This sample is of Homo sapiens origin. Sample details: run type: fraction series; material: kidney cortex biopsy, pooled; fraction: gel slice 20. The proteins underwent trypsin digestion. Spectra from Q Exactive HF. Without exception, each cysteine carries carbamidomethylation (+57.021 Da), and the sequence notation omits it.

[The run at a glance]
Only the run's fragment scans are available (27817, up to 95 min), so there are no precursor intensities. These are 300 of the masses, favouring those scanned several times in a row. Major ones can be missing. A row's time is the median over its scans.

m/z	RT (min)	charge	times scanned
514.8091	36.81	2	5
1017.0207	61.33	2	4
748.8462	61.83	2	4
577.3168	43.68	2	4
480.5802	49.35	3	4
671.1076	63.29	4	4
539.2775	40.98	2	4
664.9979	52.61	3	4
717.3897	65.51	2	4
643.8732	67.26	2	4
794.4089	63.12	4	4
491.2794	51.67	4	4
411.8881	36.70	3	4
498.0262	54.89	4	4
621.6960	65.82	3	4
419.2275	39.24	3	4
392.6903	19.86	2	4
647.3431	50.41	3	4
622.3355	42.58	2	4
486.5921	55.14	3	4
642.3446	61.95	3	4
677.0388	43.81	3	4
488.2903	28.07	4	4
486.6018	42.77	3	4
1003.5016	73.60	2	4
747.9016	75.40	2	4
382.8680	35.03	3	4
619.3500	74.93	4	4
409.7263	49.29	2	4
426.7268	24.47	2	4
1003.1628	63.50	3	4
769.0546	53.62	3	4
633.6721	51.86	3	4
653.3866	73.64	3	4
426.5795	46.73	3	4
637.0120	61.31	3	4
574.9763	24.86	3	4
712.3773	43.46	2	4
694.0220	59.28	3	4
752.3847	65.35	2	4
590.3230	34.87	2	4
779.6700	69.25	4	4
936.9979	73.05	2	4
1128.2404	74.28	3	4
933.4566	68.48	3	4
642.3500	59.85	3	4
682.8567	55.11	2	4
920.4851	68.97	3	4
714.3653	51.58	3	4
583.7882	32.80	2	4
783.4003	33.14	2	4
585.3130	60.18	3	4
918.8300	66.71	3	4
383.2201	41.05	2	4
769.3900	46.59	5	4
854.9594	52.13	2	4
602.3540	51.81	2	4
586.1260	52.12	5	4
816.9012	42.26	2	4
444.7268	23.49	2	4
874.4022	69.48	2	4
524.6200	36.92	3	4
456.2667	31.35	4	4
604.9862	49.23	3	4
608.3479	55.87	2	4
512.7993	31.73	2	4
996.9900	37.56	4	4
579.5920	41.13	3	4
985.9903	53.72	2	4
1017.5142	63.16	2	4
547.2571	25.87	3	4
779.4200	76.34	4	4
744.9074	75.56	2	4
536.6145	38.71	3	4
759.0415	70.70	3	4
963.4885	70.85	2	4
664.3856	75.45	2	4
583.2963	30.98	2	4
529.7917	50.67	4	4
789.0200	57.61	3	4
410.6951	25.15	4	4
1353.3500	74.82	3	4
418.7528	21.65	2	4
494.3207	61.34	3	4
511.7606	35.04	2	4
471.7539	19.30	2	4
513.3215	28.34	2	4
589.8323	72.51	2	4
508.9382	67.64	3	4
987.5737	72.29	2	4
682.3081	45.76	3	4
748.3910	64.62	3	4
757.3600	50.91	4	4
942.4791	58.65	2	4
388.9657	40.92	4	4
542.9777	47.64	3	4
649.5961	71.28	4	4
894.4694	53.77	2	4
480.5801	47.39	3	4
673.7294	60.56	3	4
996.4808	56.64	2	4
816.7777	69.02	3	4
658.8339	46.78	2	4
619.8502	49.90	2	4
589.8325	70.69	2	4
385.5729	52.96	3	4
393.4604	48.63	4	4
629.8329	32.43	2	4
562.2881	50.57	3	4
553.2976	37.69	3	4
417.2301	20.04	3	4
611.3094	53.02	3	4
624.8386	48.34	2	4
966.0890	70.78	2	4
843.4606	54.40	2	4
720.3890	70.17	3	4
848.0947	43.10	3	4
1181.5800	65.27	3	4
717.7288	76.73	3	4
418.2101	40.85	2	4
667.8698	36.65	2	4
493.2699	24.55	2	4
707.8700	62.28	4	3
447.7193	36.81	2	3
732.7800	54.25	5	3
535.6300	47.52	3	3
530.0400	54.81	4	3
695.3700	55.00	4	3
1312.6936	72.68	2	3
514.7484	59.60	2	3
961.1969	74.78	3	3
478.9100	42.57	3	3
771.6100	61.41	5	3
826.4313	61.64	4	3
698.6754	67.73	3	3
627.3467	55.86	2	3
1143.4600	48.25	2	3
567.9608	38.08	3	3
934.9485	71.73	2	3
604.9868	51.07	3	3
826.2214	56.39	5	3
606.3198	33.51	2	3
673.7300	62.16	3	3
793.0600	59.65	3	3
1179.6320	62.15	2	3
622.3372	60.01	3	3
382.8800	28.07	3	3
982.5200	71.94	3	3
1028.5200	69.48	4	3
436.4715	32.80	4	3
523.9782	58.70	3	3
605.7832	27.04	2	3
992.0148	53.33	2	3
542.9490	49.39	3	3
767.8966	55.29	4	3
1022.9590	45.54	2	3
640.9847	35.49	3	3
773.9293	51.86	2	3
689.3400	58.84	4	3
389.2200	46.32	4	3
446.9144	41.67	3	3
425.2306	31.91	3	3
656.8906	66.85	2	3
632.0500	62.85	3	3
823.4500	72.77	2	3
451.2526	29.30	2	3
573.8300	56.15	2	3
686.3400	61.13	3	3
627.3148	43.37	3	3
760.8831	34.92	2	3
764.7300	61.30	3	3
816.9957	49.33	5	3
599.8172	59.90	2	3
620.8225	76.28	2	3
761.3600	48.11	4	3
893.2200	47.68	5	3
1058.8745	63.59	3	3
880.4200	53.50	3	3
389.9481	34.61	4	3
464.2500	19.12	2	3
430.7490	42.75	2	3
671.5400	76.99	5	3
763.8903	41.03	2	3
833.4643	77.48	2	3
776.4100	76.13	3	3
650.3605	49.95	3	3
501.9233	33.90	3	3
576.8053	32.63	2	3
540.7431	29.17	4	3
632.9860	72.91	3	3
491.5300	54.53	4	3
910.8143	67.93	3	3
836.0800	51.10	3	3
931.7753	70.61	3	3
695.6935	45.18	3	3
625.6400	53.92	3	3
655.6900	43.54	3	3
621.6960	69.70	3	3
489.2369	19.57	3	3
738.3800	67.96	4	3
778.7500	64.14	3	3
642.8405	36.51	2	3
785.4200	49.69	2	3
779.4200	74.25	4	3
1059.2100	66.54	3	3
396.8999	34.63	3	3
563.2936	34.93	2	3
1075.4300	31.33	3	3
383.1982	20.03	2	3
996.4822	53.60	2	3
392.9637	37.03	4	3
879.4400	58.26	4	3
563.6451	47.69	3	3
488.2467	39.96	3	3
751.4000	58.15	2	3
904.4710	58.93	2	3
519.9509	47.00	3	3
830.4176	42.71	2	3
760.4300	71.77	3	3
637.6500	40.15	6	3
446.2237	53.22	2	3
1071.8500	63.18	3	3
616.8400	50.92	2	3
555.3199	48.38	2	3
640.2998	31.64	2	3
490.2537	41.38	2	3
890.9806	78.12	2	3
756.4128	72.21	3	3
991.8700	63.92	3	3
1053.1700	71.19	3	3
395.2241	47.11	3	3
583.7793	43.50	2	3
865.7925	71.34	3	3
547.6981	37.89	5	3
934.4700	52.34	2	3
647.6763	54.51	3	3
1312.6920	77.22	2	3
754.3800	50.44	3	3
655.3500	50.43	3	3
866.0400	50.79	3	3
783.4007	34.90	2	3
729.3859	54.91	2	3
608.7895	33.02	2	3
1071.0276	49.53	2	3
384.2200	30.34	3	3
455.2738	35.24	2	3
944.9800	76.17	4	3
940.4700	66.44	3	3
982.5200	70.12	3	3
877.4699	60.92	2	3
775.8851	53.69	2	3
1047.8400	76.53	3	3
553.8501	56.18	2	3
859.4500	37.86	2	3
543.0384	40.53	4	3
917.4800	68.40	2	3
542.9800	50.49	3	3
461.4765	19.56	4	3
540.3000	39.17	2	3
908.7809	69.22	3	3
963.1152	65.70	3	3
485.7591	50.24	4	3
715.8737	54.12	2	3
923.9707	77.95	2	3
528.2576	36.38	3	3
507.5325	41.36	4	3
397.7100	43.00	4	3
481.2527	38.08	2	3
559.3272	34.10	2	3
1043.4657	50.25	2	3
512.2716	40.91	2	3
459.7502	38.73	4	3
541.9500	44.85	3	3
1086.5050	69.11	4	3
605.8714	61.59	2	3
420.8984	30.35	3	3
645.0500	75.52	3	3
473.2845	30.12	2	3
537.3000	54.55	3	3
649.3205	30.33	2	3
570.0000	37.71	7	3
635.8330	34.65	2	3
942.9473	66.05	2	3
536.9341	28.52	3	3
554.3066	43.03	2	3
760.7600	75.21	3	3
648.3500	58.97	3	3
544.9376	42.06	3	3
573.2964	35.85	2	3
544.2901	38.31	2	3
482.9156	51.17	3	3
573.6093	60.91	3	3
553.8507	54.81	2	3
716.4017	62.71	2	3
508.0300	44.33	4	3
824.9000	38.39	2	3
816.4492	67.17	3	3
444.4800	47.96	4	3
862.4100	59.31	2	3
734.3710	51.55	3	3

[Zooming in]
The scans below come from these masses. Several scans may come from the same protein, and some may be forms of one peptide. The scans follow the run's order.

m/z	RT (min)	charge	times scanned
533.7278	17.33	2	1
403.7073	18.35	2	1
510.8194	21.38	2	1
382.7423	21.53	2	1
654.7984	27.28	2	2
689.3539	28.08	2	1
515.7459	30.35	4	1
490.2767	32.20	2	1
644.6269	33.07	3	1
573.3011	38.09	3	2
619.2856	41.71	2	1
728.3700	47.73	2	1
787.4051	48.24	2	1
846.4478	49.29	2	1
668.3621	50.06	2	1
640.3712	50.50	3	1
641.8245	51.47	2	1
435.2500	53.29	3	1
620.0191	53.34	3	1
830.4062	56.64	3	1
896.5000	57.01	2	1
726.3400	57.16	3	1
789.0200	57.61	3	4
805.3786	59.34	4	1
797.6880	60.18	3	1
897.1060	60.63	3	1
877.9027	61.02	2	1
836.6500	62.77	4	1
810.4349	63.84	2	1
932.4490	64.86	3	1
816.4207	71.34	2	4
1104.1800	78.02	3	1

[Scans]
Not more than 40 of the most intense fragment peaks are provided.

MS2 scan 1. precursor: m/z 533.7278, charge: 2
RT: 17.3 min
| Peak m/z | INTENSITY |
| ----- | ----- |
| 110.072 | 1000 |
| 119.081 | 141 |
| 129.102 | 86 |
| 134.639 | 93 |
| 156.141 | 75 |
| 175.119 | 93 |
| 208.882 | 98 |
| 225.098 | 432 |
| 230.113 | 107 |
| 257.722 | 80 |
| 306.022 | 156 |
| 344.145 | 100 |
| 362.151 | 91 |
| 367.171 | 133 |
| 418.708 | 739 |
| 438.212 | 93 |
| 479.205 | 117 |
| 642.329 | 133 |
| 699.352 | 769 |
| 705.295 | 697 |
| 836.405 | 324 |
Peak annotations: 175.119: y1; 479.205: y4; 705.295: y6; 225.098: b2; 362.151: b3; 230.113: b4²⁺; 344.145: b3-H2O; 110.072: imm(H)
Top candidate: SHHPESGCR
ID confidence: very high, 99%
Source protein: Ceramide-1-phosphate transfer protein (CPTP, Q5TA50)

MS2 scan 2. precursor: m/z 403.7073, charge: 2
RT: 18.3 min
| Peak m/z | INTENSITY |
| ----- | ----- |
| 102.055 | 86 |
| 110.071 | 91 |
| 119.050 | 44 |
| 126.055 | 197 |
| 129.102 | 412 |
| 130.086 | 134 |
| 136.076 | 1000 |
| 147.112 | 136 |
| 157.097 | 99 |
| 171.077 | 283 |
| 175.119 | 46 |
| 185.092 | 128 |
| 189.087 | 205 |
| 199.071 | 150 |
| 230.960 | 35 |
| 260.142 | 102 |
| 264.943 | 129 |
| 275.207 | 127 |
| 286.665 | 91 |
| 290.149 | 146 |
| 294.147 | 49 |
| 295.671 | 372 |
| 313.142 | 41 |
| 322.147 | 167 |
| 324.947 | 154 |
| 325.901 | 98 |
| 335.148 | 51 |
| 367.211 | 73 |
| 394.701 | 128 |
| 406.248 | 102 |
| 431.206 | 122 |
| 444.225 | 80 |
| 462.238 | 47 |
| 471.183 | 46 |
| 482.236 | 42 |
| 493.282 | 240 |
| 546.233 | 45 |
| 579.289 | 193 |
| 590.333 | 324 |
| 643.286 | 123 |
Peak annotations: 147.112: y1; 275.207: y2; 406.248: y3; 493.282: y4; 590.333: y5; 295.671: y5²⁺; 129.102: y1-H2O; 130.086: y1-NH3; 286.665: y5-H2O²⁺; 199.071: b2-H2O; 102.055: a1; 189.087: a2; 394.701: precursor-H2O²⁺; 444.225: int(PSMK)
Top candidate: ESPSMKK
ID confidence: very high, 99%
Source protein: COMM domain-containing protein 10 (COMMD10, Q9Y6G5)

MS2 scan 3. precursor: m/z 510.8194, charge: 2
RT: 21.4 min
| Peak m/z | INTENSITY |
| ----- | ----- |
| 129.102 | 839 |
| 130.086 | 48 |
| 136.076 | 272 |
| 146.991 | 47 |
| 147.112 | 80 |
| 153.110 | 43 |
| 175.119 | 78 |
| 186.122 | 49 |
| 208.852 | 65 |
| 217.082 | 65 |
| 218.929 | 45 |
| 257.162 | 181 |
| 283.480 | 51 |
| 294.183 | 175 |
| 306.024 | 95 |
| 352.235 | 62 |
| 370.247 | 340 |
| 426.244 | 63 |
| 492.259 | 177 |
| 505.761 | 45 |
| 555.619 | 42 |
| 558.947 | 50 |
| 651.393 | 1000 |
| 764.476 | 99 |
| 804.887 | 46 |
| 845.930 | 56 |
Peak annotations: 175.119: y1; 426.244: y4; 651.393: y6; 764.476: y7; 257.162: b3; 370.247: b4; 352.235: b4-H2O; 186.122: int(GK)
Top candidate: AGKIPKPGPR
ID confidence: high, 90%
Source protein: NADH dehydrogenase [ubiquinone] flavoprotein 2, mitochondrial (NDUFV2, P19404)

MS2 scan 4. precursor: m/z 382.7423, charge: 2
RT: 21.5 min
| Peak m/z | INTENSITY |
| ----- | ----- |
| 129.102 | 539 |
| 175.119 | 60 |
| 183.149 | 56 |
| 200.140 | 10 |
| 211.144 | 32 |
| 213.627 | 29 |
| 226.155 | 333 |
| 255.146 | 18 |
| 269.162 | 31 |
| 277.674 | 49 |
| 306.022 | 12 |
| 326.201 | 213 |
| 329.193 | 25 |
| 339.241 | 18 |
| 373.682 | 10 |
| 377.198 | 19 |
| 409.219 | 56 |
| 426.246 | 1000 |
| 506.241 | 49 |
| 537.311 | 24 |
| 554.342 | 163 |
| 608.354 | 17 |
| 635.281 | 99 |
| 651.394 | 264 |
Relative to scan 3, the neutral mass is about 256.15 Da lighter. Shared peaks include that scan's y1, y4 and y6.
Peak annotations: 175.119: y1; 329.193: y3; 426.246: y4; 213.627: y4²⁺; 554.342: y5; 277.674: y5²⁺; 651.394: y6; 326.201: y6²⁺; 211.144: b2; 339.241: b3; 255.146: y2-NH3; 409.219: y4-NH3; 537.311: y5-NH3; 269.162: y5-NH3²⁺; 183.149: a2; 226.155: int(PK)
Top candidate: IPKPGPR
ID confidence: very high, 99%
Source protein: NADH dehydrogenase [ubiquinone] flavoprotein 2, mitochondrial (NDUFV2, P19404)

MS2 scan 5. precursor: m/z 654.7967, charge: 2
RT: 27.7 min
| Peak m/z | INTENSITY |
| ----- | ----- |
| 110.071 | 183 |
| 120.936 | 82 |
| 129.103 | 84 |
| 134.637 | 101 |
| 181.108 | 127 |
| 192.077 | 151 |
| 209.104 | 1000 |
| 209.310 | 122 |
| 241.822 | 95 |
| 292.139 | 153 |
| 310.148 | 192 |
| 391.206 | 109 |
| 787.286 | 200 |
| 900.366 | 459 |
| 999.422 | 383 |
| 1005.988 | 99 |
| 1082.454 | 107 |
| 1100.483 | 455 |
Peak annotations: 1100.483: y9; 209.104: b2; 900.366: b8; 391.206: y3-H2O; 310.148: y5-H2O²⁺; 181.108: a2; 110.071: imm(H)
Top candidate: AHNDHPNNFSR
ID confidence: low, 60%
Source protein: Zinc finger SWIM domain-containing protein 8 (ZSWIM8, A7E2V4), if the peptide is right

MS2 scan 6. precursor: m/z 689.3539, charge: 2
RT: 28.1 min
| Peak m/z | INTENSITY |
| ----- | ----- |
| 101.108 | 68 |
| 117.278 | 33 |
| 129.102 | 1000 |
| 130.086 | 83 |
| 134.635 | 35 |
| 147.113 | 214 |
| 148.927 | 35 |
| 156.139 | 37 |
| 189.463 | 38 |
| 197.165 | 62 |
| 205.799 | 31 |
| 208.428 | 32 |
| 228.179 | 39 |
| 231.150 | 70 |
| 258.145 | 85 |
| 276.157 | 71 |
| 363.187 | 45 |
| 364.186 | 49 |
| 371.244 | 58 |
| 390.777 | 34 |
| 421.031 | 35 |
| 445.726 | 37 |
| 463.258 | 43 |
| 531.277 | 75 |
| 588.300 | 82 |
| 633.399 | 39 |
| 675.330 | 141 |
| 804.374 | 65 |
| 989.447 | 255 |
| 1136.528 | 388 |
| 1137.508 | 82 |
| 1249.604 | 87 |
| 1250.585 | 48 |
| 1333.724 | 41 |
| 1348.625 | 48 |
Peak annotations: 147.113: y1; 276.157: y2; 531.277: y5; 588.300: y6; 675.330: y7; 804.374: y8; 989.447: y10; 1136.528: y11; 1249.604: y12; 129.102: y1-H2O; 130.086: y1-NH3; 258.145: y2-H2O; 371.244: b3-H2O; 101.108: a1
Top candidate: KLFGQESGPSAEK
ID confidence: very high, 99%
Source protein: FUN14 domain-containing protein 2 (FUNDC2, Q9BWH2)

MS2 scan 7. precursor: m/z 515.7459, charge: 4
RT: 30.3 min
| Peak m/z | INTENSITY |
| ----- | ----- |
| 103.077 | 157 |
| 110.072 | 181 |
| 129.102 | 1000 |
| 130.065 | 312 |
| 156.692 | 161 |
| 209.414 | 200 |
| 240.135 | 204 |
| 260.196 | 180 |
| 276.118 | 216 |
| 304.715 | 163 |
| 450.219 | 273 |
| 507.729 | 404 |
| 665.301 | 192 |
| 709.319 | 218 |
Peak annotations: 450.219: y7²⁺; 507.729: y8²⁺; 665.301: y11²⁺; 110.072: imm(H)
Top candidate: KVEWTSDTVDNEHMGRR
ID confidence: low, 60%
Source protein: E3 ubiquitin-protein ligase PPP1R11 (PPP1R11, O60927), if the peptide is right

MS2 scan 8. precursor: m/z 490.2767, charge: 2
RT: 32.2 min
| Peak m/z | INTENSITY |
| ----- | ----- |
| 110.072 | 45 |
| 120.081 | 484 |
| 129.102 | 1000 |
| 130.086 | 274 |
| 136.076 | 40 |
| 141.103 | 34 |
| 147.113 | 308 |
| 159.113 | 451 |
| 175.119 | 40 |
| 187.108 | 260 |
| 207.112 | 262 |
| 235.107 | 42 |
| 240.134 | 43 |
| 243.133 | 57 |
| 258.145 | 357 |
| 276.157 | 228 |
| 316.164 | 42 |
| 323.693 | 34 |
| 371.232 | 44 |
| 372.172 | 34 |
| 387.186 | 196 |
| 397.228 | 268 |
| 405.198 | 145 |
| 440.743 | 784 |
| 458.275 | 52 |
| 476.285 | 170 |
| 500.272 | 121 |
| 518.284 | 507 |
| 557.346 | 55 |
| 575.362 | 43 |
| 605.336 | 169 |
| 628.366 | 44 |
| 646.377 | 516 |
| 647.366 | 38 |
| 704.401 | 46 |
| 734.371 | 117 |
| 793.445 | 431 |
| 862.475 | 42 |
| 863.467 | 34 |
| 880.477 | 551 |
Peak annotations: 147.113: y1; 276.157: y2; 405.198: y3; 518.284: y4; 646.377: y5; 323.693: y5²⁺; 793.445: y6; 397.228: y6²⁺; 880.477: y7; 440.743: y7²⁺; 187.108: b2; 575.362: b5; 704.401: b6; 129.102: y1-H2O; 130.086: y1-NH3; 258.145: y2-H2O; 387.186: y3-H2O; 500.272: y4-H2O; 628.366: y5-H2O; 862.475: y7-H2O; 316.164: b3-H2O; 557.346: b5-H2O; 159.113: a2; 207.112: int(SF-CO); 235.107: int(SF); 243.133: int(LE); 371.232: int(KLE); 476.285: int(SFKL); 120.081: imm(F)
Top candidate: VSFKLEEK
ID confidence: very high, 99%
Source protein: SPRY domain-containing protein 4 (SPRYD4, Q8WW59)

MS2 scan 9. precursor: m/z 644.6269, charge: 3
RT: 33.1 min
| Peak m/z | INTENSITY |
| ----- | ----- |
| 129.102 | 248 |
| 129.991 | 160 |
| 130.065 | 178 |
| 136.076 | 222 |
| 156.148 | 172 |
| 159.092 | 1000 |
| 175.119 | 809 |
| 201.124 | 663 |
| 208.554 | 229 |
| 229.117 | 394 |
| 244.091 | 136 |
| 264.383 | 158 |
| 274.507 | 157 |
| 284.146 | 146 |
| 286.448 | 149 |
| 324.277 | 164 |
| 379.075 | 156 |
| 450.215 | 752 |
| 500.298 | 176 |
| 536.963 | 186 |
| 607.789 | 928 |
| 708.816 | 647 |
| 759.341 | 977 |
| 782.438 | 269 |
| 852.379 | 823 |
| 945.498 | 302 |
Peak annotations: 175.119: y1; 450.215: y7²⁺; 607.789: y10²⁺; 708.816: y12²⁺; 759.341: y13²⁺; 852.379: y14²⁺; 229.117: b2; 201.124: a2; 244.091: int(NE); 159.092: imm(W)
Top candidate: VEWTSDTVDNEHMGRR
ID confidence: high, 90%
Source protein: E3 ubiquitin-protein ligase PPP1R11 (PPP1R11, O60927)

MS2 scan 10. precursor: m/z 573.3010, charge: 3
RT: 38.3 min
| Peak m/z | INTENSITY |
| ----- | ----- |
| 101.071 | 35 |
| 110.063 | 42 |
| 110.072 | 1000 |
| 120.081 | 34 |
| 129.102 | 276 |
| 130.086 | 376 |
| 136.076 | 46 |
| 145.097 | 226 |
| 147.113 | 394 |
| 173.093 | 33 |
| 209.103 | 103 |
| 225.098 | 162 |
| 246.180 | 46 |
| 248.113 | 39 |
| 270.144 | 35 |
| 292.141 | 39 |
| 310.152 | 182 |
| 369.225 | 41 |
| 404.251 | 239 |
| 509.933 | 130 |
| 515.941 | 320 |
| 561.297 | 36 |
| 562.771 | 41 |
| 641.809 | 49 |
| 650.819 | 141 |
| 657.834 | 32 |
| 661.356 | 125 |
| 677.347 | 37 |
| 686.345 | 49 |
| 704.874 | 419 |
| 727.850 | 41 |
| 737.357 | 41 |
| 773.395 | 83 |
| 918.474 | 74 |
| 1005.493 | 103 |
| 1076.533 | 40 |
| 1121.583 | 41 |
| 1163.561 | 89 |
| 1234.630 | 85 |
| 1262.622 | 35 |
Peak annotations: 147.113: y1; 246.180: y2; 404.251: y4; 1121.583: y10; 561.297: y10²⁺; 661.356: y12²⁺; 704.874: y13²⁺; 773.395: y14²⁺; 515.941: y14³⁺; 173.093: b2; 310.152: b3; 657.834: b12²⁺; 129.102: y1-H2O; 130.086: y1-NH3; 292.141: b3-H2O; 727.850: b14-H2O²⁺; 145.097: a2; 209.103: int(AH); 225.098: int(HS); 110.072: imm(H); 120.081: imm(F)
Top candidate: TAHSSLALFRDDTGVK
ID confidence: high, 90%
Source protein: SPRY domain-containing protein 4 (SPRYD4, Q8WW59)

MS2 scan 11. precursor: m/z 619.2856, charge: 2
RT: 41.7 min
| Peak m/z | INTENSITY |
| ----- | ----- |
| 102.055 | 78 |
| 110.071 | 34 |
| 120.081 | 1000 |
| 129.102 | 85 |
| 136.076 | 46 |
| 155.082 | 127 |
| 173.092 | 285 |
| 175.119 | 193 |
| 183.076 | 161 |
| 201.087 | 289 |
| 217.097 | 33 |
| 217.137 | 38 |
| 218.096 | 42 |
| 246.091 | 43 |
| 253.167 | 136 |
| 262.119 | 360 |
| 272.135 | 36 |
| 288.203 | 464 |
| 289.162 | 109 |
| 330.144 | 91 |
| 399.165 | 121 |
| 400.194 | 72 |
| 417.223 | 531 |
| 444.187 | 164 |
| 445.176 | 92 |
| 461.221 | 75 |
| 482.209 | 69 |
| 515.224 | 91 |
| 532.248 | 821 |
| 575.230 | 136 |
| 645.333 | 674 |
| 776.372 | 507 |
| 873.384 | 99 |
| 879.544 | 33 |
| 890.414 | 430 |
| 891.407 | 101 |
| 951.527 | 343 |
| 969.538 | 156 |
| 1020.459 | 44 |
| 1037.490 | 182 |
Peak annotations: 175.119: y1; 289.162: y2; 417.223: y3; 532.248: y4; 645.333: y5; 776.372: y6; 890.414: y7; 1037.490: y8; 201.087: b2; 272.135: y2-NH3; 400.194: y3-NH3; 515.224: y4-NH3; 873.384: y7-NH3; 1020.459: y8-NH3; 183.076: b2-H2O; 330.144: b3-H2O; 444.187: b4-H2O; 445.176: b4-NH3; 575.230: b5-H2O; 102.055: a1; 173.092: a2; 218.096: int(NM-CO); 246.091: int(NM); 262.119: int(FN); 120.081: imm(F)
Top candidate: EAFNMIDQNR
ID confidence: very high, 99%
Source protein: Myosin regulatory light polypeptide 9 (MYL9, P24844) (or a close relative)

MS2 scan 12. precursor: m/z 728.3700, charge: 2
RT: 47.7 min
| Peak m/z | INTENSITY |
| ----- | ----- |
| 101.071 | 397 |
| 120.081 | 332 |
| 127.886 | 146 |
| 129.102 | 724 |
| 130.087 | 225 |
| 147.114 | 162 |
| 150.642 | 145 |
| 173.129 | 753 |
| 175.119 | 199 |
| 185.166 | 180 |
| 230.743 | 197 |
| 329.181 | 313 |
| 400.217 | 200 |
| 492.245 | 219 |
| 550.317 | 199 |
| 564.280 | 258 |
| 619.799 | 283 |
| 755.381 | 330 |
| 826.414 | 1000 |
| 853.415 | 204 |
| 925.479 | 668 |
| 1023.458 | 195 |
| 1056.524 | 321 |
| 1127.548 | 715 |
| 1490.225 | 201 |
Peak annotations: 175.119: y1; 755.381: y6; 826.414: y7; 925.479: y8; 1056.524: y9; 1127.548: y10; 564.280: y10²⁺; 329.181: b3; 400.217: b4; 619.799: y11-NH3²⁺; 173.129: a2; 101.071: imm(Q)
Top candidate: SLQAMVAHELSNR
ID confidence: very high, 99%
Source protein: Ceramide-1-phosphate transfer protein (CPTP, Q5TA50)

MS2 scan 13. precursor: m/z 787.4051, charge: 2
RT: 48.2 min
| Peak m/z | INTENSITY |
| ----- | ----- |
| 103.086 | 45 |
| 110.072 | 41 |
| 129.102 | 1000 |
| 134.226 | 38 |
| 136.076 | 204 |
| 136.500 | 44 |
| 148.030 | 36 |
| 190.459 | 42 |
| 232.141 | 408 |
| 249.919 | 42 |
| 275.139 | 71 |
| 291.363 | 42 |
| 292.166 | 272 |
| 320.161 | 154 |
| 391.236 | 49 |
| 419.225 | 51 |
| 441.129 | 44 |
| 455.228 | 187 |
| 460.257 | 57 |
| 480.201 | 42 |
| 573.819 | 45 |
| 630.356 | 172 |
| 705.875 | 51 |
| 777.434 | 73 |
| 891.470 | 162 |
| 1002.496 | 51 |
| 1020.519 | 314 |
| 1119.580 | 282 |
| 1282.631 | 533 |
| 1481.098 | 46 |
Peak annotations: 232.141: y2; 460.257: y4; 630.356: y6; 777.434: y7; 891.470: y8; 1020.519: y9; 1119.580: y10; 1282.631: y11; 705.875: y12²⁺; 292.166: b2; 455.228: b3; 1002.496: y9-H2O; 275.139: b2-NH3; 391.236: int(KYV); 136.076: imm(Y)
Top candidate: YKYVENFGLIDGR
ID confidence: very high, 99%
Source protein: Signal peptidase complex subunit 2 (SPCS2, Q15005)

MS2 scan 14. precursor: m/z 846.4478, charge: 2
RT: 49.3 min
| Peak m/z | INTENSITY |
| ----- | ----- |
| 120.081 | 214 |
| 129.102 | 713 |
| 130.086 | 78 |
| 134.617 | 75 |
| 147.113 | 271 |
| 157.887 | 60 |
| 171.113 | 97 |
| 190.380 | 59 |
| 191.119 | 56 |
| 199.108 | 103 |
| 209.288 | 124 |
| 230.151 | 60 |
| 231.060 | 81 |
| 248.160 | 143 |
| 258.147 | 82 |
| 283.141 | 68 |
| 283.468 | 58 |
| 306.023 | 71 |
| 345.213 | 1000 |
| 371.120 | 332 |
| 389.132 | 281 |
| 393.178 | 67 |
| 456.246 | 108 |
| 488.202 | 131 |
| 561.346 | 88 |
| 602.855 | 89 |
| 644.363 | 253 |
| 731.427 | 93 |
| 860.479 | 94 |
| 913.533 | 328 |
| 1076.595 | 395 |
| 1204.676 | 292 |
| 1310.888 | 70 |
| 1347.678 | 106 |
Peak annotations: 147.113: y1; 248.160: y2; 345.213: y3; 644.363: y6; 913.533: y9; 1076.595: y10; 1204.676: y11; 602.855: y11²⁺; 731.427: y14²⁺; 231.060: b2; 389.132: b4; 488.202: b5; 1347.678: b13; 129.102: y1-H2O; 130.086: y1-NH3; 230.151: y2-H2O; 456.246: y4-H2O; 371.120: b4-H2O; 171.113: int(GL); 199.108: int(PT); 258.147: int(TGV)
Top candidate: DDTGVKYGLVGLEPTK
ID confidence: very high, 99%
Source protein: SPRY domain-containing protein 4 (SPRYD4, Q8WW59)

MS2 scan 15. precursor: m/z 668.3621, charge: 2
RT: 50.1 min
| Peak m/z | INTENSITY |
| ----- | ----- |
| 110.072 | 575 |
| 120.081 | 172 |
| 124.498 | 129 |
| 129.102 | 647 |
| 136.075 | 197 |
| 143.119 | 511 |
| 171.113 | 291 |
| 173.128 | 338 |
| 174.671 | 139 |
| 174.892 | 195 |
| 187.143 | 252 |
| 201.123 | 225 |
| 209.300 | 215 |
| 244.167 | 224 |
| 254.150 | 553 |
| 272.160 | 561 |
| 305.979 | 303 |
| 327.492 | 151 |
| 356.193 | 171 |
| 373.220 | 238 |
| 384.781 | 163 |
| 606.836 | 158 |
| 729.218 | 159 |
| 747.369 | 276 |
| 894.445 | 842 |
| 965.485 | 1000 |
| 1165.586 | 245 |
Peak annotations: 373.220: y3; 747.369: y6; 894.445: y7; 965.485: y8; 1165.586: y10; 171.113: b2; 272.160: b3; 356.193: y3-NH3; 254.150: b3-H2O; 143.119: a2; 244.167: a3; 173.128: int(VT-CO); 201.123: int(VT); 120.081: imm(F)
Top candidate: AVTVAFCTLPTR
ID confidence: high, 90%
Source protein: Ceramide-1-phosphate transfer protein (CPTP, Q5TA50)

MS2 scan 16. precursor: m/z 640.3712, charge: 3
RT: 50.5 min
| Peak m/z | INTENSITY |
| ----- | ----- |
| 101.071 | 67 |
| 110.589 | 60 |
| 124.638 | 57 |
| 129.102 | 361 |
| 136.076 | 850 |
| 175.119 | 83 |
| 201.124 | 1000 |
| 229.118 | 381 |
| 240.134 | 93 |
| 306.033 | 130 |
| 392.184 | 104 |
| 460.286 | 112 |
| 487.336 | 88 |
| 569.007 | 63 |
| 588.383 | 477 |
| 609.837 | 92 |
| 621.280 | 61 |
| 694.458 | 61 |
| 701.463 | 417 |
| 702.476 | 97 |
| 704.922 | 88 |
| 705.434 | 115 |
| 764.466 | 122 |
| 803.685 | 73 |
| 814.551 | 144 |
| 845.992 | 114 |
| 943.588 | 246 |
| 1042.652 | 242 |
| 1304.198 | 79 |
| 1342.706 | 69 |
Peak annotations: 487.336: y4; 588.383: y5; 701.463: y6; 814.551: y7; 943.588: y8; 1042.652: y9; 764.466: y13²⁺; 845.992: y14²⁺; 229.118: b2; 392.184: b3; 621.280: b5; 129.102: y1-H2O; 704.922: y12-H2O²⁺; 705.434: y12-NH3²⁺; 201.124: a2; 101.071: imm(Q); 136.076: imm(Y)
Top candidate: DLYTQQKVEILTALRK
ID confidence: very high, 99%
Source protein: Protein LZIC (LZIC, Q8WZA0)

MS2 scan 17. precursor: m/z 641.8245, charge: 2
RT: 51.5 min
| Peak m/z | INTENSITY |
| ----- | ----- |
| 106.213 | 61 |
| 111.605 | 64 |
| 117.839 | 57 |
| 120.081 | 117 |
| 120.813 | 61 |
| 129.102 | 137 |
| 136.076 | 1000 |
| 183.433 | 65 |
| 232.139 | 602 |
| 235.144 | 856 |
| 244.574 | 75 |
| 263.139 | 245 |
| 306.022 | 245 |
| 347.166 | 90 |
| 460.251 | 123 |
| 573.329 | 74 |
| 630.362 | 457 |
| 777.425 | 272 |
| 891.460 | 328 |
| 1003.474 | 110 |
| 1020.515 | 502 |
Against scan 13, this peptide measures about 291.16 Da lighter. Shared peaks include that scan's y2, y4, y6, y7, y8 and y9.
Peak annotations: 232.139: y2; 347.166: y3; 460.251: y4; 573.329: y5; 630.362: y6; 777.425: y7; 891.460: y8; 1020.515: y9; 263.139: b2; 1003.474: y9-NH3; 235.144: a2; 120.081: imm(F); 136.076: imm(Y)
Top candidate: YVENFGLIDGR
ID confidence: very high, 99%
Source protein: Signal peptidase complex subunit 2 (SPCS2, Q15005)

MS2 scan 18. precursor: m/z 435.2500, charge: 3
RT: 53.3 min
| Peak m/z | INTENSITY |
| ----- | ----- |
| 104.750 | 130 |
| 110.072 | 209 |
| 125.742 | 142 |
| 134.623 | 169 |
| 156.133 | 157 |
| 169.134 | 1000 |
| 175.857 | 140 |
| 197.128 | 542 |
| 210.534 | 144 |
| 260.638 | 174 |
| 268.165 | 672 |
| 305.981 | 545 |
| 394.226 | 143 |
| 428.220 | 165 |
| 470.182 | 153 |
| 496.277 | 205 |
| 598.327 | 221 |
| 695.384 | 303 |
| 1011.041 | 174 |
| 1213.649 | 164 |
Peak annotations: 428.220: y4; 598.327: y6; 695.384: y7; 197.128: b2; 268.165: b3; 496.277: b5; 169.134: a2; 110.072: imm(H)
Top candidate: (+26)-AVAIDLPGLGHSK
ID confidence: high, 85%
Source protein: Putative protein-lysine deacylase ABHD14B (ABHD14B, Q96IU4)

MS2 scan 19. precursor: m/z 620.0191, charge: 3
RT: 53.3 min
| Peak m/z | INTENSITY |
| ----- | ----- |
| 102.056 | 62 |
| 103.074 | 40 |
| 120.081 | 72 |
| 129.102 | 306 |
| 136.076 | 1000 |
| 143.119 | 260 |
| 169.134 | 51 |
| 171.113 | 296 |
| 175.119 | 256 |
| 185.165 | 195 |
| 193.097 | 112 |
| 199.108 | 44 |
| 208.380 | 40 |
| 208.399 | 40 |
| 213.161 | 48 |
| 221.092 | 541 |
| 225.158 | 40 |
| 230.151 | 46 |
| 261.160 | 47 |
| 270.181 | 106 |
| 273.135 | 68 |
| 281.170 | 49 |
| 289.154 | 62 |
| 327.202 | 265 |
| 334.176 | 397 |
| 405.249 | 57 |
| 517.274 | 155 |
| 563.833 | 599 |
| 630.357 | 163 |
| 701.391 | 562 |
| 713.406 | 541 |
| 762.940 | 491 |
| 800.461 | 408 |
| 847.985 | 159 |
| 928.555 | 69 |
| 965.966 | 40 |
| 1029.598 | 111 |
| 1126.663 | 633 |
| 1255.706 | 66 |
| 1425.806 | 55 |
Peak annotations: 175.119: y1; 517.274: y4; 630.357: y5; 701.391: y6; 800.461: y7; 928.555: y8; 1029.598: y9; 1126.663: y10; 563.833: y10²⁺; 1255.706: y11; 1425.806: y13; 713.406: y13²⁺; 762.940: y14²⁺; 847.985: y16²⁺; 221.092: b2; 334.176: b3; 193.097: a2; 143.119: int(GL-CO); 171.113: int(GL); 185.165: int(LV-CO); 199.108: int(PT); 213.161: int(LV); 230.151: int(TK); 270.181: int(GLV); 327.202: int(PTK); 102.056: imm(E); 136.076: imm(Y)
Top candidate: YGLVGLEPTKVALNVER
ID confidence: very high, 99%
Source protein: SPRY domain-containing protein 4 (SPRYD4, Q8WW59)

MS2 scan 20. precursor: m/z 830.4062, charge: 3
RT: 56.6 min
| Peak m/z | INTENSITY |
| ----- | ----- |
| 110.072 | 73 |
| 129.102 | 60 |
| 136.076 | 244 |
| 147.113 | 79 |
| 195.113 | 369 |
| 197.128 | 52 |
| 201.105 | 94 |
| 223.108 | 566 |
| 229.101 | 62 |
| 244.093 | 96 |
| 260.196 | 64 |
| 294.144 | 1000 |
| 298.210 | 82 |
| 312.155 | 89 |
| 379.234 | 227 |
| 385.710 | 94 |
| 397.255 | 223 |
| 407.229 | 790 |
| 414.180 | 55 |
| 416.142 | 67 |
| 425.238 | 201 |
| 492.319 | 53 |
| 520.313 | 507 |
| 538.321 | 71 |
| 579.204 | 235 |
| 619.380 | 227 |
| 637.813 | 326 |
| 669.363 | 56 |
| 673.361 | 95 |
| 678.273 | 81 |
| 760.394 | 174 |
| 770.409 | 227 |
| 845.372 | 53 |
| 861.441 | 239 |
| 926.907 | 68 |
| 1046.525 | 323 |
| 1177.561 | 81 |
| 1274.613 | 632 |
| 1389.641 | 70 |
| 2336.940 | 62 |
Peak annotations: 147.113: y1; 260.196: y2; 397.255: y3; 673.361: y5; 760.394: y6; 861.441: y7; 1046.525: y9; 1177.561: y10; 1274.613: y11; 637.813: y11²⁺; 1389.641: y12; 845.372: y15²⁺; 926.907: y16²⁺; 312.155: b3; 425.238: b4; 538.321: b5; 129.102: y1-H2O; 223.108: b2-H2O; 294.144: b3-H2O; 407.229: b4-H2O; 520.313: b5-H2O; 619.380: b6-H2O; 201.105: int(PM-CO); 229.101: int(PM); 244.093: int(DQ); 298.210: int(ALI); 414.180: int(PMGQ); 416.142: int(GDQD); 110.072: imm(H); 136.076: imm(Y)
Top candidate: (ac)-TPALIVYGDQDPMGQTSFEHLK
ID confidence: moderate, 75%
Source protein: Putative protein-lysine deacylase ABHD14B (ABHD14B, Q96IU4), if the peptide is right

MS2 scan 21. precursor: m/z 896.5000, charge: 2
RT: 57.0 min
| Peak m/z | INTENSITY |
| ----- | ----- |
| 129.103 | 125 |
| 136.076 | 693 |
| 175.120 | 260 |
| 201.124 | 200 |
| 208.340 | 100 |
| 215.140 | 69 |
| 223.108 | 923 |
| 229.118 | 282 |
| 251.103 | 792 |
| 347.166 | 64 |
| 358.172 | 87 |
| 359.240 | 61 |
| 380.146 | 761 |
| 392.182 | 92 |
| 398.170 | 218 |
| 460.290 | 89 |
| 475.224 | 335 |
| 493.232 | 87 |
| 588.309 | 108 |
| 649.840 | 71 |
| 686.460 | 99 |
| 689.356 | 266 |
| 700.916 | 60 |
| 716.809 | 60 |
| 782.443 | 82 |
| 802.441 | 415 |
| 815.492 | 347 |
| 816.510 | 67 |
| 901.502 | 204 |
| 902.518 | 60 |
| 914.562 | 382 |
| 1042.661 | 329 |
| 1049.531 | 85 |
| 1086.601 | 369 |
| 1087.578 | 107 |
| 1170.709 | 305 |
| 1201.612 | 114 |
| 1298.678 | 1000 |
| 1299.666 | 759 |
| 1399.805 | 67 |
Relative to scan 16, the neutral mass is about 127.11 Da lighter. The peaks in common include scan 16's b2 and b3. Moved by the same mass, divided by the ion's charge: scan 16's y13²⁺ to 700.916 (y12²⁺ here), y14²⁺ to 782.443 (y13²⁺ here).
Peak annotations: 175.120: y1; 359.240: y3; 460.290: y4; 686.460: y6; 815.492: y7; 914.562: y8; 1042.661: y9; 1170.709: y10; 700.916: y12²⁺; 782.443: y13²⁺; 229.118: b2; 392.182: b3; 493.232: b4; 475.224: b4-H2O; 1201.612: b10-H2O; 201.124: a2; 136.076: imm(Y)
Top candidate: DLYTQ(deam)QKVEILTALR
ID confidence: high, 90%
Source protein: Protein LZIC (LZIC, Q8WZA0)

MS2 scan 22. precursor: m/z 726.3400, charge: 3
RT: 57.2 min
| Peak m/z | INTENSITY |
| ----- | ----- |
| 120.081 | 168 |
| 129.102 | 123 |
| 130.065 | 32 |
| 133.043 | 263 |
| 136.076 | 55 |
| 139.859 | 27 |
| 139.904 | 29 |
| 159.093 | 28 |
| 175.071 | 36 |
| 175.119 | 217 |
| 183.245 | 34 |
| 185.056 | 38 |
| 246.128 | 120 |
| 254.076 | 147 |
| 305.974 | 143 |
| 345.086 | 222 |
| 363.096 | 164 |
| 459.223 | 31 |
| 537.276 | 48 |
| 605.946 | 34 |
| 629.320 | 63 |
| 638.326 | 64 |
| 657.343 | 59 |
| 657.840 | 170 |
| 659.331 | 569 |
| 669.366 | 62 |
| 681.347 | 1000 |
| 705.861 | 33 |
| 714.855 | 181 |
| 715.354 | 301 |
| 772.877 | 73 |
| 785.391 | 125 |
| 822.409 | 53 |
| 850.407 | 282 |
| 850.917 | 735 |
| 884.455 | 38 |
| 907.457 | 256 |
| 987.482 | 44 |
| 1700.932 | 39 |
Peak annotations: 175.119: y1; 537.276: y4; 638.326: y5; 785.391: y6; 884.455: y7; 657.343: y10²⁺; 714.855: y11²⁺; 850.407: y14²⁺; 363.096: b3; 705.861: y11-H2O²⁺; 185.056: b2-H2O; 345.086: b3-H2O; 175.071: a2; 120.081: imm(F); 133.043: imm(C(cam)); 136.076: imm(Y); 159.093: imm(W); 657.840: y10²⁺ 13C; 715.354: y11²⁺ 13C; 850.917: y14²⁺ 13C
Top candidate: DSCIGVDDRSWVFTYAQR picked at isotope +2
ID confidence: very high, 99%
Source protein: SPRY domain-containing protein 4 (SPRYD4, Q8WW59)

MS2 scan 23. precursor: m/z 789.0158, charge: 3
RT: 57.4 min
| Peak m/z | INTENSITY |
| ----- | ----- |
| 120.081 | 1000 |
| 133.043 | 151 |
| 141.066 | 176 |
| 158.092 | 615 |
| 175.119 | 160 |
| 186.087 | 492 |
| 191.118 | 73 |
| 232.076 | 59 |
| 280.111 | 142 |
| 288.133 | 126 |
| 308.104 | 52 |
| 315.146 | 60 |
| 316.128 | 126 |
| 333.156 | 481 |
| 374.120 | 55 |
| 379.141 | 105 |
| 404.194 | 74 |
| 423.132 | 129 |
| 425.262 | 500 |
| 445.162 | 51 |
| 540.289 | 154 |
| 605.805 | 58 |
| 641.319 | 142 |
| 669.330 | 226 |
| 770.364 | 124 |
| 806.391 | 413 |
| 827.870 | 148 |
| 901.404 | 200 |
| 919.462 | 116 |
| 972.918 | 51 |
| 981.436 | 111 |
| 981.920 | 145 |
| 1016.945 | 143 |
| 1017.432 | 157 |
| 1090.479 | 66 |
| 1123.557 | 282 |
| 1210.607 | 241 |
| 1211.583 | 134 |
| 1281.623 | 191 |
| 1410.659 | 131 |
Peak annotations: 175.119: y1; 425.262: y3; 540.289: y4; 669.330: y5; 806.391: y6; 919.462: y7; 1123.557: y9; 1210.607: y10; 605.805: y10²⁺; 1281.623: y11; 641.319: y11²⁺; 1410.659: y12; 770.364: y13²⁺; 827.870: y14²⁺; 901.404: y15²⁺; 981.436: y16²⁺; 1016.945: y17²⁺; 1090.479: y18²⁺; 186.087: b2; 333.156: b3; 404.194: b4; 972.918: y16-NH3²⁺; 315.146: b3-H2O; 316.128: b3-NH3; 158.092: a2; 232.076: int(AC); 280.111: int(CF-CO); 308.104: int(CF); 374.120: int(DEE); 379.141: int(FAC); 423.132: int(CFD); 120.081: imm(F); 133.043: imm(C(cam))
Top candidate: NAFACFDEEASGFIHEDHLR
ID confidence: very high, 99%
Source protein: Myosin regulatory light polypeptide 9 (MYL9, P24844)

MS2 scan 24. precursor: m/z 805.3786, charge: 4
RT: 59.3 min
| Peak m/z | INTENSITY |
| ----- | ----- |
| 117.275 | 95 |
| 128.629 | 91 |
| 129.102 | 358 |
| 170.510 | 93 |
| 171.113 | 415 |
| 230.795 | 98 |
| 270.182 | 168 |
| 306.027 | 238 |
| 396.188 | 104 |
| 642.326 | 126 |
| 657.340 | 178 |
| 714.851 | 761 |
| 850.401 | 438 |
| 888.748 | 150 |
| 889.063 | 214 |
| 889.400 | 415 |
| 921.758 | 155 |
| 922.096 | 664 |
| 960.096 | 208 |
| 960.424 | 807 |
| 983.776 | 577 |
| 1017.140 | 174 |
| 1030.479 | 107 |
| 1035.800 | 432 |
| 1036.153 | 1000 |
Peak annotations: 657.340: y10²⁺; 714.851: y11²⁺; 850.401: y14²⁺; 1030.479: y17²⁺; 888.748: y22³⁺; 921.758: y23³⁺; 960.096: y24³⁺; 983.776: y25³⁺; 1035.800: y27³⁺; 171.113: b2; 270.182: b3
Top candidate: IGVADVDMSRDSCIGVDDRSWVFTYAQR
ID confidence: high, 90%
Source protein: SPRY domain-containing protein 4 (SPRYD4, Q8WW59)

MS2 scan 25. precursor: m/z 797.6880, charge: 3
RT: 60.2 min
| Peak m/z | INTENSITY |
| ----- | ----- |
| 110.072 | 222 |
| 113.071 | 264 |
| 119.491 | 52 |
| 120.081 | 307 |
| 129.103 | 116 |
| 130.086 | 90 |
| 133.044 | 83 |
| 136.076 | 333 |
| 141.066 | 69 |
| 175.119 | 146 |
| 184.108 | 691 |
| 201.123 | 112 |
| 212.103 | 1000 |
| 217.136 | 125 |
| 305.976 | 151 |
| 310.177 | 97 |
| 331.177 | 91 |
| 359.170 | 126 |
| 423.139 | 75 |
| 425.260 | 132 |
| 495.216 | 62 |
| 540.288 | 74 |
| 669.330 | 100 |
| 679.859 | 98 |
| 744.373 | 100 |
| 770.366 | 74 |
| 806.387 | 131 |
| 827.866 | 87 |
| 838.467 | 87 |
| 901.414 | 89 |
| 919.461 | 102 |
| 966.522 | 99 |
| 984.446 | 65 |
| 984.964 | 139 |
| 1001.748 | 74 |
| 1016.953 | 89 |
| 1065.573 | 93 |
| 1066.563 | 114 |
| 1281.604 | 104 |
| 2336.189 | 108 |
Against scan 23, the neutral mass is about 26.02 Da heavier. The peaks in common include scan 23's y4, y5, y6, y7, y13²⁺, y14²⁺, y15²⁺ and y17²⁺. Shifted by that mass: that scan's b2 to 212.103, b3 to 359.170.
Peak annotations: 175.119: y1; 425.260: y3; 540.288: y4; 669.330: y5; 806.387: y6; 919.461: y7; 1066.563: y8; 770.366: y13²⁺; 827.866: y14²⁺; 901.414: y15²⁺; 1016.953: y17²⁺; 141.066: b1; 212.103: b2; 359.170: b3; 113.071: a1; 184.108: a2; 331.177: a3; 495.216: int(IHED); 110.072: imm(H); 120.081: imm(F); 133.044: imm(C(cam))
Top candidate: (+26)-NAFACFDEEASGFIHEDHLR
ID confidence: high, 90%
Source protein: Myosin regulatory light polypeptide 9 (MYL9, P24844)

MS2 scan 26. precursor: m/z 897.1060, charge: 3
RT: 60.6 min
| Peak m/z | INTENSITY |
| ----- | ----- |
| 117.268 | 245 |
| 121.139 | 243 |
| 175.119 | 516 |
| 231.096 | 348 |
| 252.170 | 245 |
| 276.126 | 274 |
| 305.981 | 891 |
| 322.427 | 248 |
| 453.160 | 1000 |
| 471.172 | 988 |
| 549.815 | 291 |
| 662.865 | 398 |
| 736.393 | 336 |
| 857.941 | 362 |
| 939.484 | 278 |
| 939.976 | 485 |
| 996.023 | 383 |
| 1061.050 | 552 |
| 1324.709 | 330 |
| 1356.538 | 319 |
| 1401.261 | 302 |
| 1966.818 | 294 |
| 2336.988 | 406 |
Peak annotations: 175.119: y1; 549.815: y9²⁺; 1324.709: y11; 662.865: y11²⁺; 736.393: y12²⁺; 857.941: y14²⁺; 939.484: y15²⁺; 996.023: y16²⁺; 471.172: b4; 453.160: b4-H2O; 231.096: int(ET)
Top candidate: (pyro)-QETEVELYNEFPEPIKLDKNDR
ID confidence: high, 90%
Source protein: Ras-related protein Rab-7a (RAB7A, P51149)

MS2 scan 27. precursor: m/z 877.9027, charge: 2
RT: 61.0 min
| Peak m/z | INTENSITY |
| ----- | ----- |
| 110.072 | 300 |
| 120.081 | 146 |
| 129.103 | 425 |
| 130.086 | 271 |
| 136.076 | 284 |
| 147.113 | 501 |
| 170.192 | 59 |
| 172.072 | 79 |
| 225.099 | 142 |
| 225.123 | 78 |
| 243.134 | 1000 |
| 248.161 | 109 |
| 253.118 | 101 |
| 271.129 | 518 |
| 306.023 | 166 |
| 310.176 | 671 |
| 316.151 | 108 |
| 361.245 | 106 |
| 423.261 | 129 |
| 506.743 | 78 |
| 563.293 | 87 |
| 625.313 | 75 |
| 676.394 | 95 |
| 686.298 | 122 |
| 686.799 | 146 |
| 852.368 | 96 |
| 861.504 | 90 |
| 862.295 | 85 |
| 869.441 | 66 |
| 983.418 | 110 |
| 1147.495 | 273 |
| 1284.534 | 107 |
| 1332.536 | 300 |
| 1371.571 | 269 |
Peak annotations: 147.113: y1; 310.176: y2; 423.261: y3; 625.313: y5; 1147.495: y9; 1284.534: y10; 1371.571: y11; 686.298: y11²⁺; 271.129: b2; 852.368: b7; 983.418: b8; 1332.536: b11; 129.103: y1-H2O; 130.086: y1-NH3; 253.118: b2-H2O; 243.134: a2; 225.099: int(SH); 316.151: int(SDI); 110.072: imm(H); 120.081: imm(F); 136.076: imm(Y); 686.799: y11²⁺ 13C
Top candidate: (ac)-DLISHDEMFSDIYK
ID confidence: moderate, 75%
Source protein: Translationally-controlled tumor protein (TPT1, P13693), if the peptide is right

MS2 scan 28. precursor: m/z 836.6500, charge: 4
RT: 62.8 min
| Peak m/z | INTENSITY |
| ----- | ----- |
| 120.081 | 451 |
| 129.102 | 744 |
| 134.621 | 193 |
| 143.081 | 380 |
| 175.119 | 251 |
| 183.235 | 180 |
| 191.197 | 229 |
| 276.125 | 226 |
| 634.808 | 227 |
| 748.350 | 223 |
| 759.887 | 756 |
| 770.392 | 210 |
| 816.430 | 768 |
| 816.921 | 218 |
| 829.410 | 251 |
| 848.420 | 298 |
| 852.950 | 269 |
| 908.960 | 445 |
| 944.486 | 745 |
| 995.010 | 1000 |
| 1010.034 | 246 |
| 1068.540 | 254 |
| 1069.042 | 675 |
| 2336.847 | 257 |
Peak annotations: 175.119: y1; 759.887: y15²⁺; 816.430: y16²⁺; 908.960: y18²⁺; 944.486: y19²⁺; 995.010: y20²⁺; 1068.540: y21²⁺; 829.410: y9-H2O; 120.081: imm(F); 1069.042: y21²⁺ 13C
Top candidate: EGMTKEECLQFTANALALAMERDGSSGGVIR picked at isotope +2
ID confidence: low, 45%
Other possibilities: EGMTKEECLQ(deam)FTANALALAMERDGSSGGVIR picked at isotope +1 (very low, 15%)
Source protein: Proteasome subunit beta type-6 (PSMB6, P28072), if the peptide is right

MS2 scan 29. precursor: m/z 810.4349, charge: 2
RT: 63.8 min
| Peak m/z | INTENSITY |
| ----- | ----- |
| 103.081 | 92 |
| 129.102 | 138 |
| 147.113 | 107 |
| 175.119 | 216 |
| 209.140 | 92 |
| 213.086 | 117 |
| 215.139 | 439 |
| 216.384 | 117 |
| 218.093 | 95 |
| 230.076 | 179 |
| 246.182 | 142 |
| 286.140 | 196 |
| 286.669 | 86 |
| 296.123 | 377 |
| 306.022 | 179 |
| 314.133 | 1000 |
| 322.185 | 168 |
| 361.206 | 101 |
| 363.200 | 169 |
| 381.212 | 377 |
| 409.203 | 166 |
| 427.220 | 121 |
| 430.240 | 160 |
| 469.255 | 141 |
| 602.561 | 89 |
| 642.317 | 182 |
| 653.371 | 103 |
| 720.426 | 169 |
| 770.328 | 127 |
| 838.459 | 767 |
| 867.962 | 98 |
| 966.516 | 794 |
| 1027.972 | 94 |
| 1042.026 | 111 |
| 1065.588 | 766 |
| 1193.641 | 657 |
Peak annotations: 175.119: y1; 322.185: y2; 469.255: y3; 653.371: y5; 838.459: y7; 966.516: y8; 1065.588: y9; 1193.641: y10; 213.086: b2; 314.133: b3; 427.220: b4; 296.123: b3-H2O; 409.203: b4-H2O; 286.140: a3; 215.139: int(TI)
Top candidate: (+26)-EGTIQVQGQALFFR
ID confidence: high, 85%
Source protein: Putative protein-lysine deacylase ABHD14B (ABHD14B, Q96IU4)

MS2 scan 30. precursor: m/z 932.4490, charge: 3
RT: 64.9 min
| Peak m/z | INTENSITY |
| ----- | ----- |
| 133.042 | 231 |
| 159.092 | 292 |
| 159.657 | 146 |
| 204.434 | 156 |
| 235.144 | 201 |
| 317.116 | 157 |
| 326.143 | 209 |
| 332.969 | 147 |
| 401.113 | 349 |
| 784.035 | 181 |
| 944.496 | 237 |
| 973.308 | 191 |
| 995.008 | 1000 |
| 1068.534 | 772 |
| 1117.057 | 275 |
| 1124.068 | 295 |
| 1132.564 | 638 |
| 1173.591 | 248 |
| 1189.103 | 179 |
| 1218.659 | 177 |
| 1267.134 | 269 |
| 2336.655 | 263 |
Peak annotations: 1132.564: y11; 944.496: y19²⁺; 995.008: y20²⁺; 1068.534: y21²⁺; 1189.103: y23²⁺; 1124.068: y22-NH3²⁺; 401.113: b3-H2O; 133.042: imm(C(cam))
Top candidate: EECLQFTANALALAMERDGSSGGVIR
ID confidence: low, 60%
Source protein: Proteasome subunit beta type-6 (PSMB6, P28072), if the peptide is right

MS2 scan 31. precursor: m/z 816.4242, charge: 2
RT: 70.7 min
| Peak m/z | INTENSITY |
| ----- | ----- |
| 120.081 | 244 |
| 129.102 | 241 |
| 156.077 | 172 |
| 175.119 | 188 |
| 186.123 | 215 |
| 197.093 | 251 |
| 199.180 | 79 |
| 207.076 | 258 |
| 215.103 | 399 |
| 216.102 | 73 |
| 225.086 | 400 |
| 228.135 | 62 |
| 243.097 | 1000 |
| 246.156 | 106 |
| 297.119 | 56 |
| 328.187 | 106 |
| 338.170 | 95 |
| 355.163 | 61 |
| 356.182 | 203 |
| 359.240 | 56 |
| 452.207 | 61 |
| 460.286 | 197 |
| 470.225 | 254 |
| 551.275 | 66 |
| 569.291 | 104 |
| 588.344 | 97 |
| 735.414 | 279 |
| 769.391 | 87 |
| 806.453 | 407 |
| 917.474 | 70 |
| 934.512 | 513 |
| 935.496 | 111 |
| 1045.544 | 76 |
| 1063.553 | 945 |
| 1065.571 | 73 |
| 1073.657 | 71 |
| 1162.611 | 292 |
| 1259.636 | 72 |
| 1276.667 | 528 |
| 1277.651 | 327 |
Peak annotations: 175.119: y1; 246.156: y2; 359.240: y3; 460.286: y4; 588.344: y5; 735.414: y6; 806.453: y7; 934.512: y8; 1063.553: y9; 1162.611: y10; 1276.667: y11; 243.097: b2; 356.182: b3; 470.225: b4; 569.291: b5; 1045.544: y9-H2O; 1259.636: y11-NH3; 225.086: b2-H2O; 338.170: b3-H2O; 215.103: a2; 328.187: a3; 228.135: int(IN); 120.081: imm(F)
Top candidate: (ac)-EAINVEQAFQTIAR
ID confidence: moderate, 65%
Source protein: Ras-related protein Rab-7a (RAB7A, P51149), if the peptide is right

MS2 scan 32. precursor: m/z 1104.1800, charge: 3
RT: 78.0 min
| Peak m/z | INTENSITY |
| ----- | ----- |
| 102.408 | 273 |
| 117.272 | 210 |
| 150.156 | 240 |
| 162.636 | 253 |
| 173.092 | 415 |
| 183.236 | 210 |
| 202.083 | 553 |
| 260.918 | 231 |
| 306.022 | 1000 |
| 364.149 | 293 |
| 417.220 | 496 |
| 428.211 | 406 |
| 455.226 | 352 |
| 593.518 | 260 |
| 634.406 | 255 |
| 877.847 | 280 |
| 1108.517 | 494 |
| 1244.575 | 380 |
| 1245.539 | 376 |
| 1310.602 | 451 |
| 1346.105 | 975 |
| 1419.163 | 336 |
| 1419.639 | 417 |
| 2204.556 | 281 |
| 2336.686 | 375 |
Peak annotations: 417.220: y3; 1108.517: y9; 1310.602: y21²⁺; 1346.105: y22²⁺; 1419.639: y23²⁺; 173.092: b2; 455.226: b5-H2O
Top candidate: ATSNVFAMFDQSQ(deam)IQEFKEAFNMIDQNR
ID confidence: very low, 15%
Other possibilities: ATSNVFAMFDQSQIQ(deam)EFKEAFNMIDQNR (very low, 15%); ATSNVFAMFDQ(deam)SQIQEFKEAFNMIDQNR (very low, 15%)
Source protein: Myosin regulatory light polypeptide 9 (MYL9, P24844) (or a close relative), if the peptide is right

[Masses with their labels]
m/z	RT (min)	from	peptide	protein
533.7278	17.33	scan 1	SHHPESGCR	CPTP
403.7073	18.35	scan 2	ESPSMKK	COMMD10
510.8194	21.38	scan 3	AGKIPKPGPR	NDUFV2
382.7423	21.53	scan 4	IPKPGPR	NDUFV2
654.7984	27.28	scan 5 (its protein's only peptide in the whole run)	AHNDHPNNFSR (uncertain)	ZSWIM8, if the peptide is right (rests on one peptide)
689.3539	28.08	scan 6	KLFGQESGPSAEK	FUNDC2
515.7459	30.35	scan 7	KVEWTSDTVDNEHMGRR (uncertain)	PPP1R11, if the peptide is right
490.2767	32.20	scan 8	VSFKLEEK	SPRYD4
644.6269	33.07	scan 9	VEWTSDTVDNEHMGRR	PPP1R11
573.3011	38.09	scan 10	TAHSSLALFRDDTGVK	SPRYD4
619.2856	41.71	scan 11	EAFNMIDQNR	MYL9 (or a close relative)
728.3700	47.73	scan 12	SLQAMVAHELSNR	CPTP
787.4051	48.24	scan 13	YKYVENFGLIDGR	SPCS2
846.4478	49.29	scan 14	DDTGVKYGLVGLEPTK	SPRYD4
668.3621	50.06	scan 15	AVTVAFCTLPTR	CPTP
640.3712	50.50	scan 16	DLYTQQKVEILTALRK	LZIC
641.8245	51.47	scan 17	YVENFGLIDGR	SPCS2
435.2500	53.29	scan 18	(+26)-AVAIDLPGLGHSK	ABHD14B
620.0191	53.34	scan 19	YGLVGLEPTKVALNVER	SPRYD4
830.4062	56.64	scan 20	(ac)-TPALIVYGDQDPMGQTSFEHLK (uncertain)	ABHD14B, if the peptide is right
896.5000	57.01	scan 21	DLYTQ(deam)QKVEILTALR	LZIC
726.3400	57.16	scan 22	DSCIGVDDRSWVFTYAQR picked at isotope +2	SPRYD4
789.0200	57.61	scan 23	NAFACFDEEASGFIHEDHLR	MYL9
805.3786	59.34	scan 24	IGVADVDMSRDSCIGVDDRSWVFTYAQR	SPRYD4
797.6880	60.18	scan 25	(+26)-NAFACFDEEASGFIHEDHLR	MYL9
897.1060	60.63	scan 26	(pyro)-QETEVELYNEFPEPIKLDKNDR	RAB7A
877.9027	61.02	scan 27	(ac)-DLISHDEMFSDIYK (uncertain)	TPT1, if the peptide is right
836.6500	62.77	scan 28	EGMTKEECLQFTANALALAMERDGSSGGVIR picked at isotope +2 (only a guess)	PSMB6, if the peptide is right
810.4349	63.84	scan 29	(+26)-EGTIQVQGQALFFR	ABHD14B
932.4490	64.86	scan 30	EECLQFTANALALAMERDGSSGGVIR (uncertain)	PSMB6, if the peptide is right
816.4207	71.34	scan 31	(ac)-EAINVEQAFQTIAR (uncertain)	RAB7A, if the peptide is right
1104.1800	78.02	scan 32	ATSNVFAMFDQSQ(deam)IQEFKEAFNMIDQNR (only a guess)	MYL9 (or a close relative), if the peptide is right

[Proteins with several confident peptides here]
- Scans 1, 12 and 15: 3 peptides of Ceramide-1-phosphate transfer protein (CPTP, Q5TA50). These scans cover residues 78-90, 98-106 and 157-168 of its 214 residues.
- Scans 3 and 4: 2 peptides of NADH dehydrogenase [ubiquinone] flavoprotein 2, mitochondrial (NDUFV2, P19404). These scans cover residues 210-219 of its 249 residues.
- Scans 8, 10, 14, 19, 22 and 24: 6 peptides of SPRY domain-containing protein 4 (SPRYD4, Q8WW59). These scans cover residues 30-70 and 102-129 of its 207 residues.
- Scans 11, 23 and 25: 2 peptides of Myosin regulatory light polypeptide 9 (MYL9, P24844). These scans cover residues 36-45 and 105-124 of its 172 residues. 1 of the peptides could also come from a close relative. Scan 32 may belong here too.
- Scans 13 and 17: 2 peptides of Signal peptidase complex subunit 2 (SPCS2, Q15005). These scans cover residues 72-84 of its 226 residues.
- Scans 16 and 21: 2 peptides of Protein LZIC (LZIC, Q8WZA0). These scans cover residues 125-140 of its 190 residues.
- Scans 18 and 29: 2 peptides of Putative protein-lysine deacylase ABHD14B (ABHD14B, Q96IU4). These scans cover residues 9-22 and 64-76 of its 210 residues. Scan 20 may belong here too.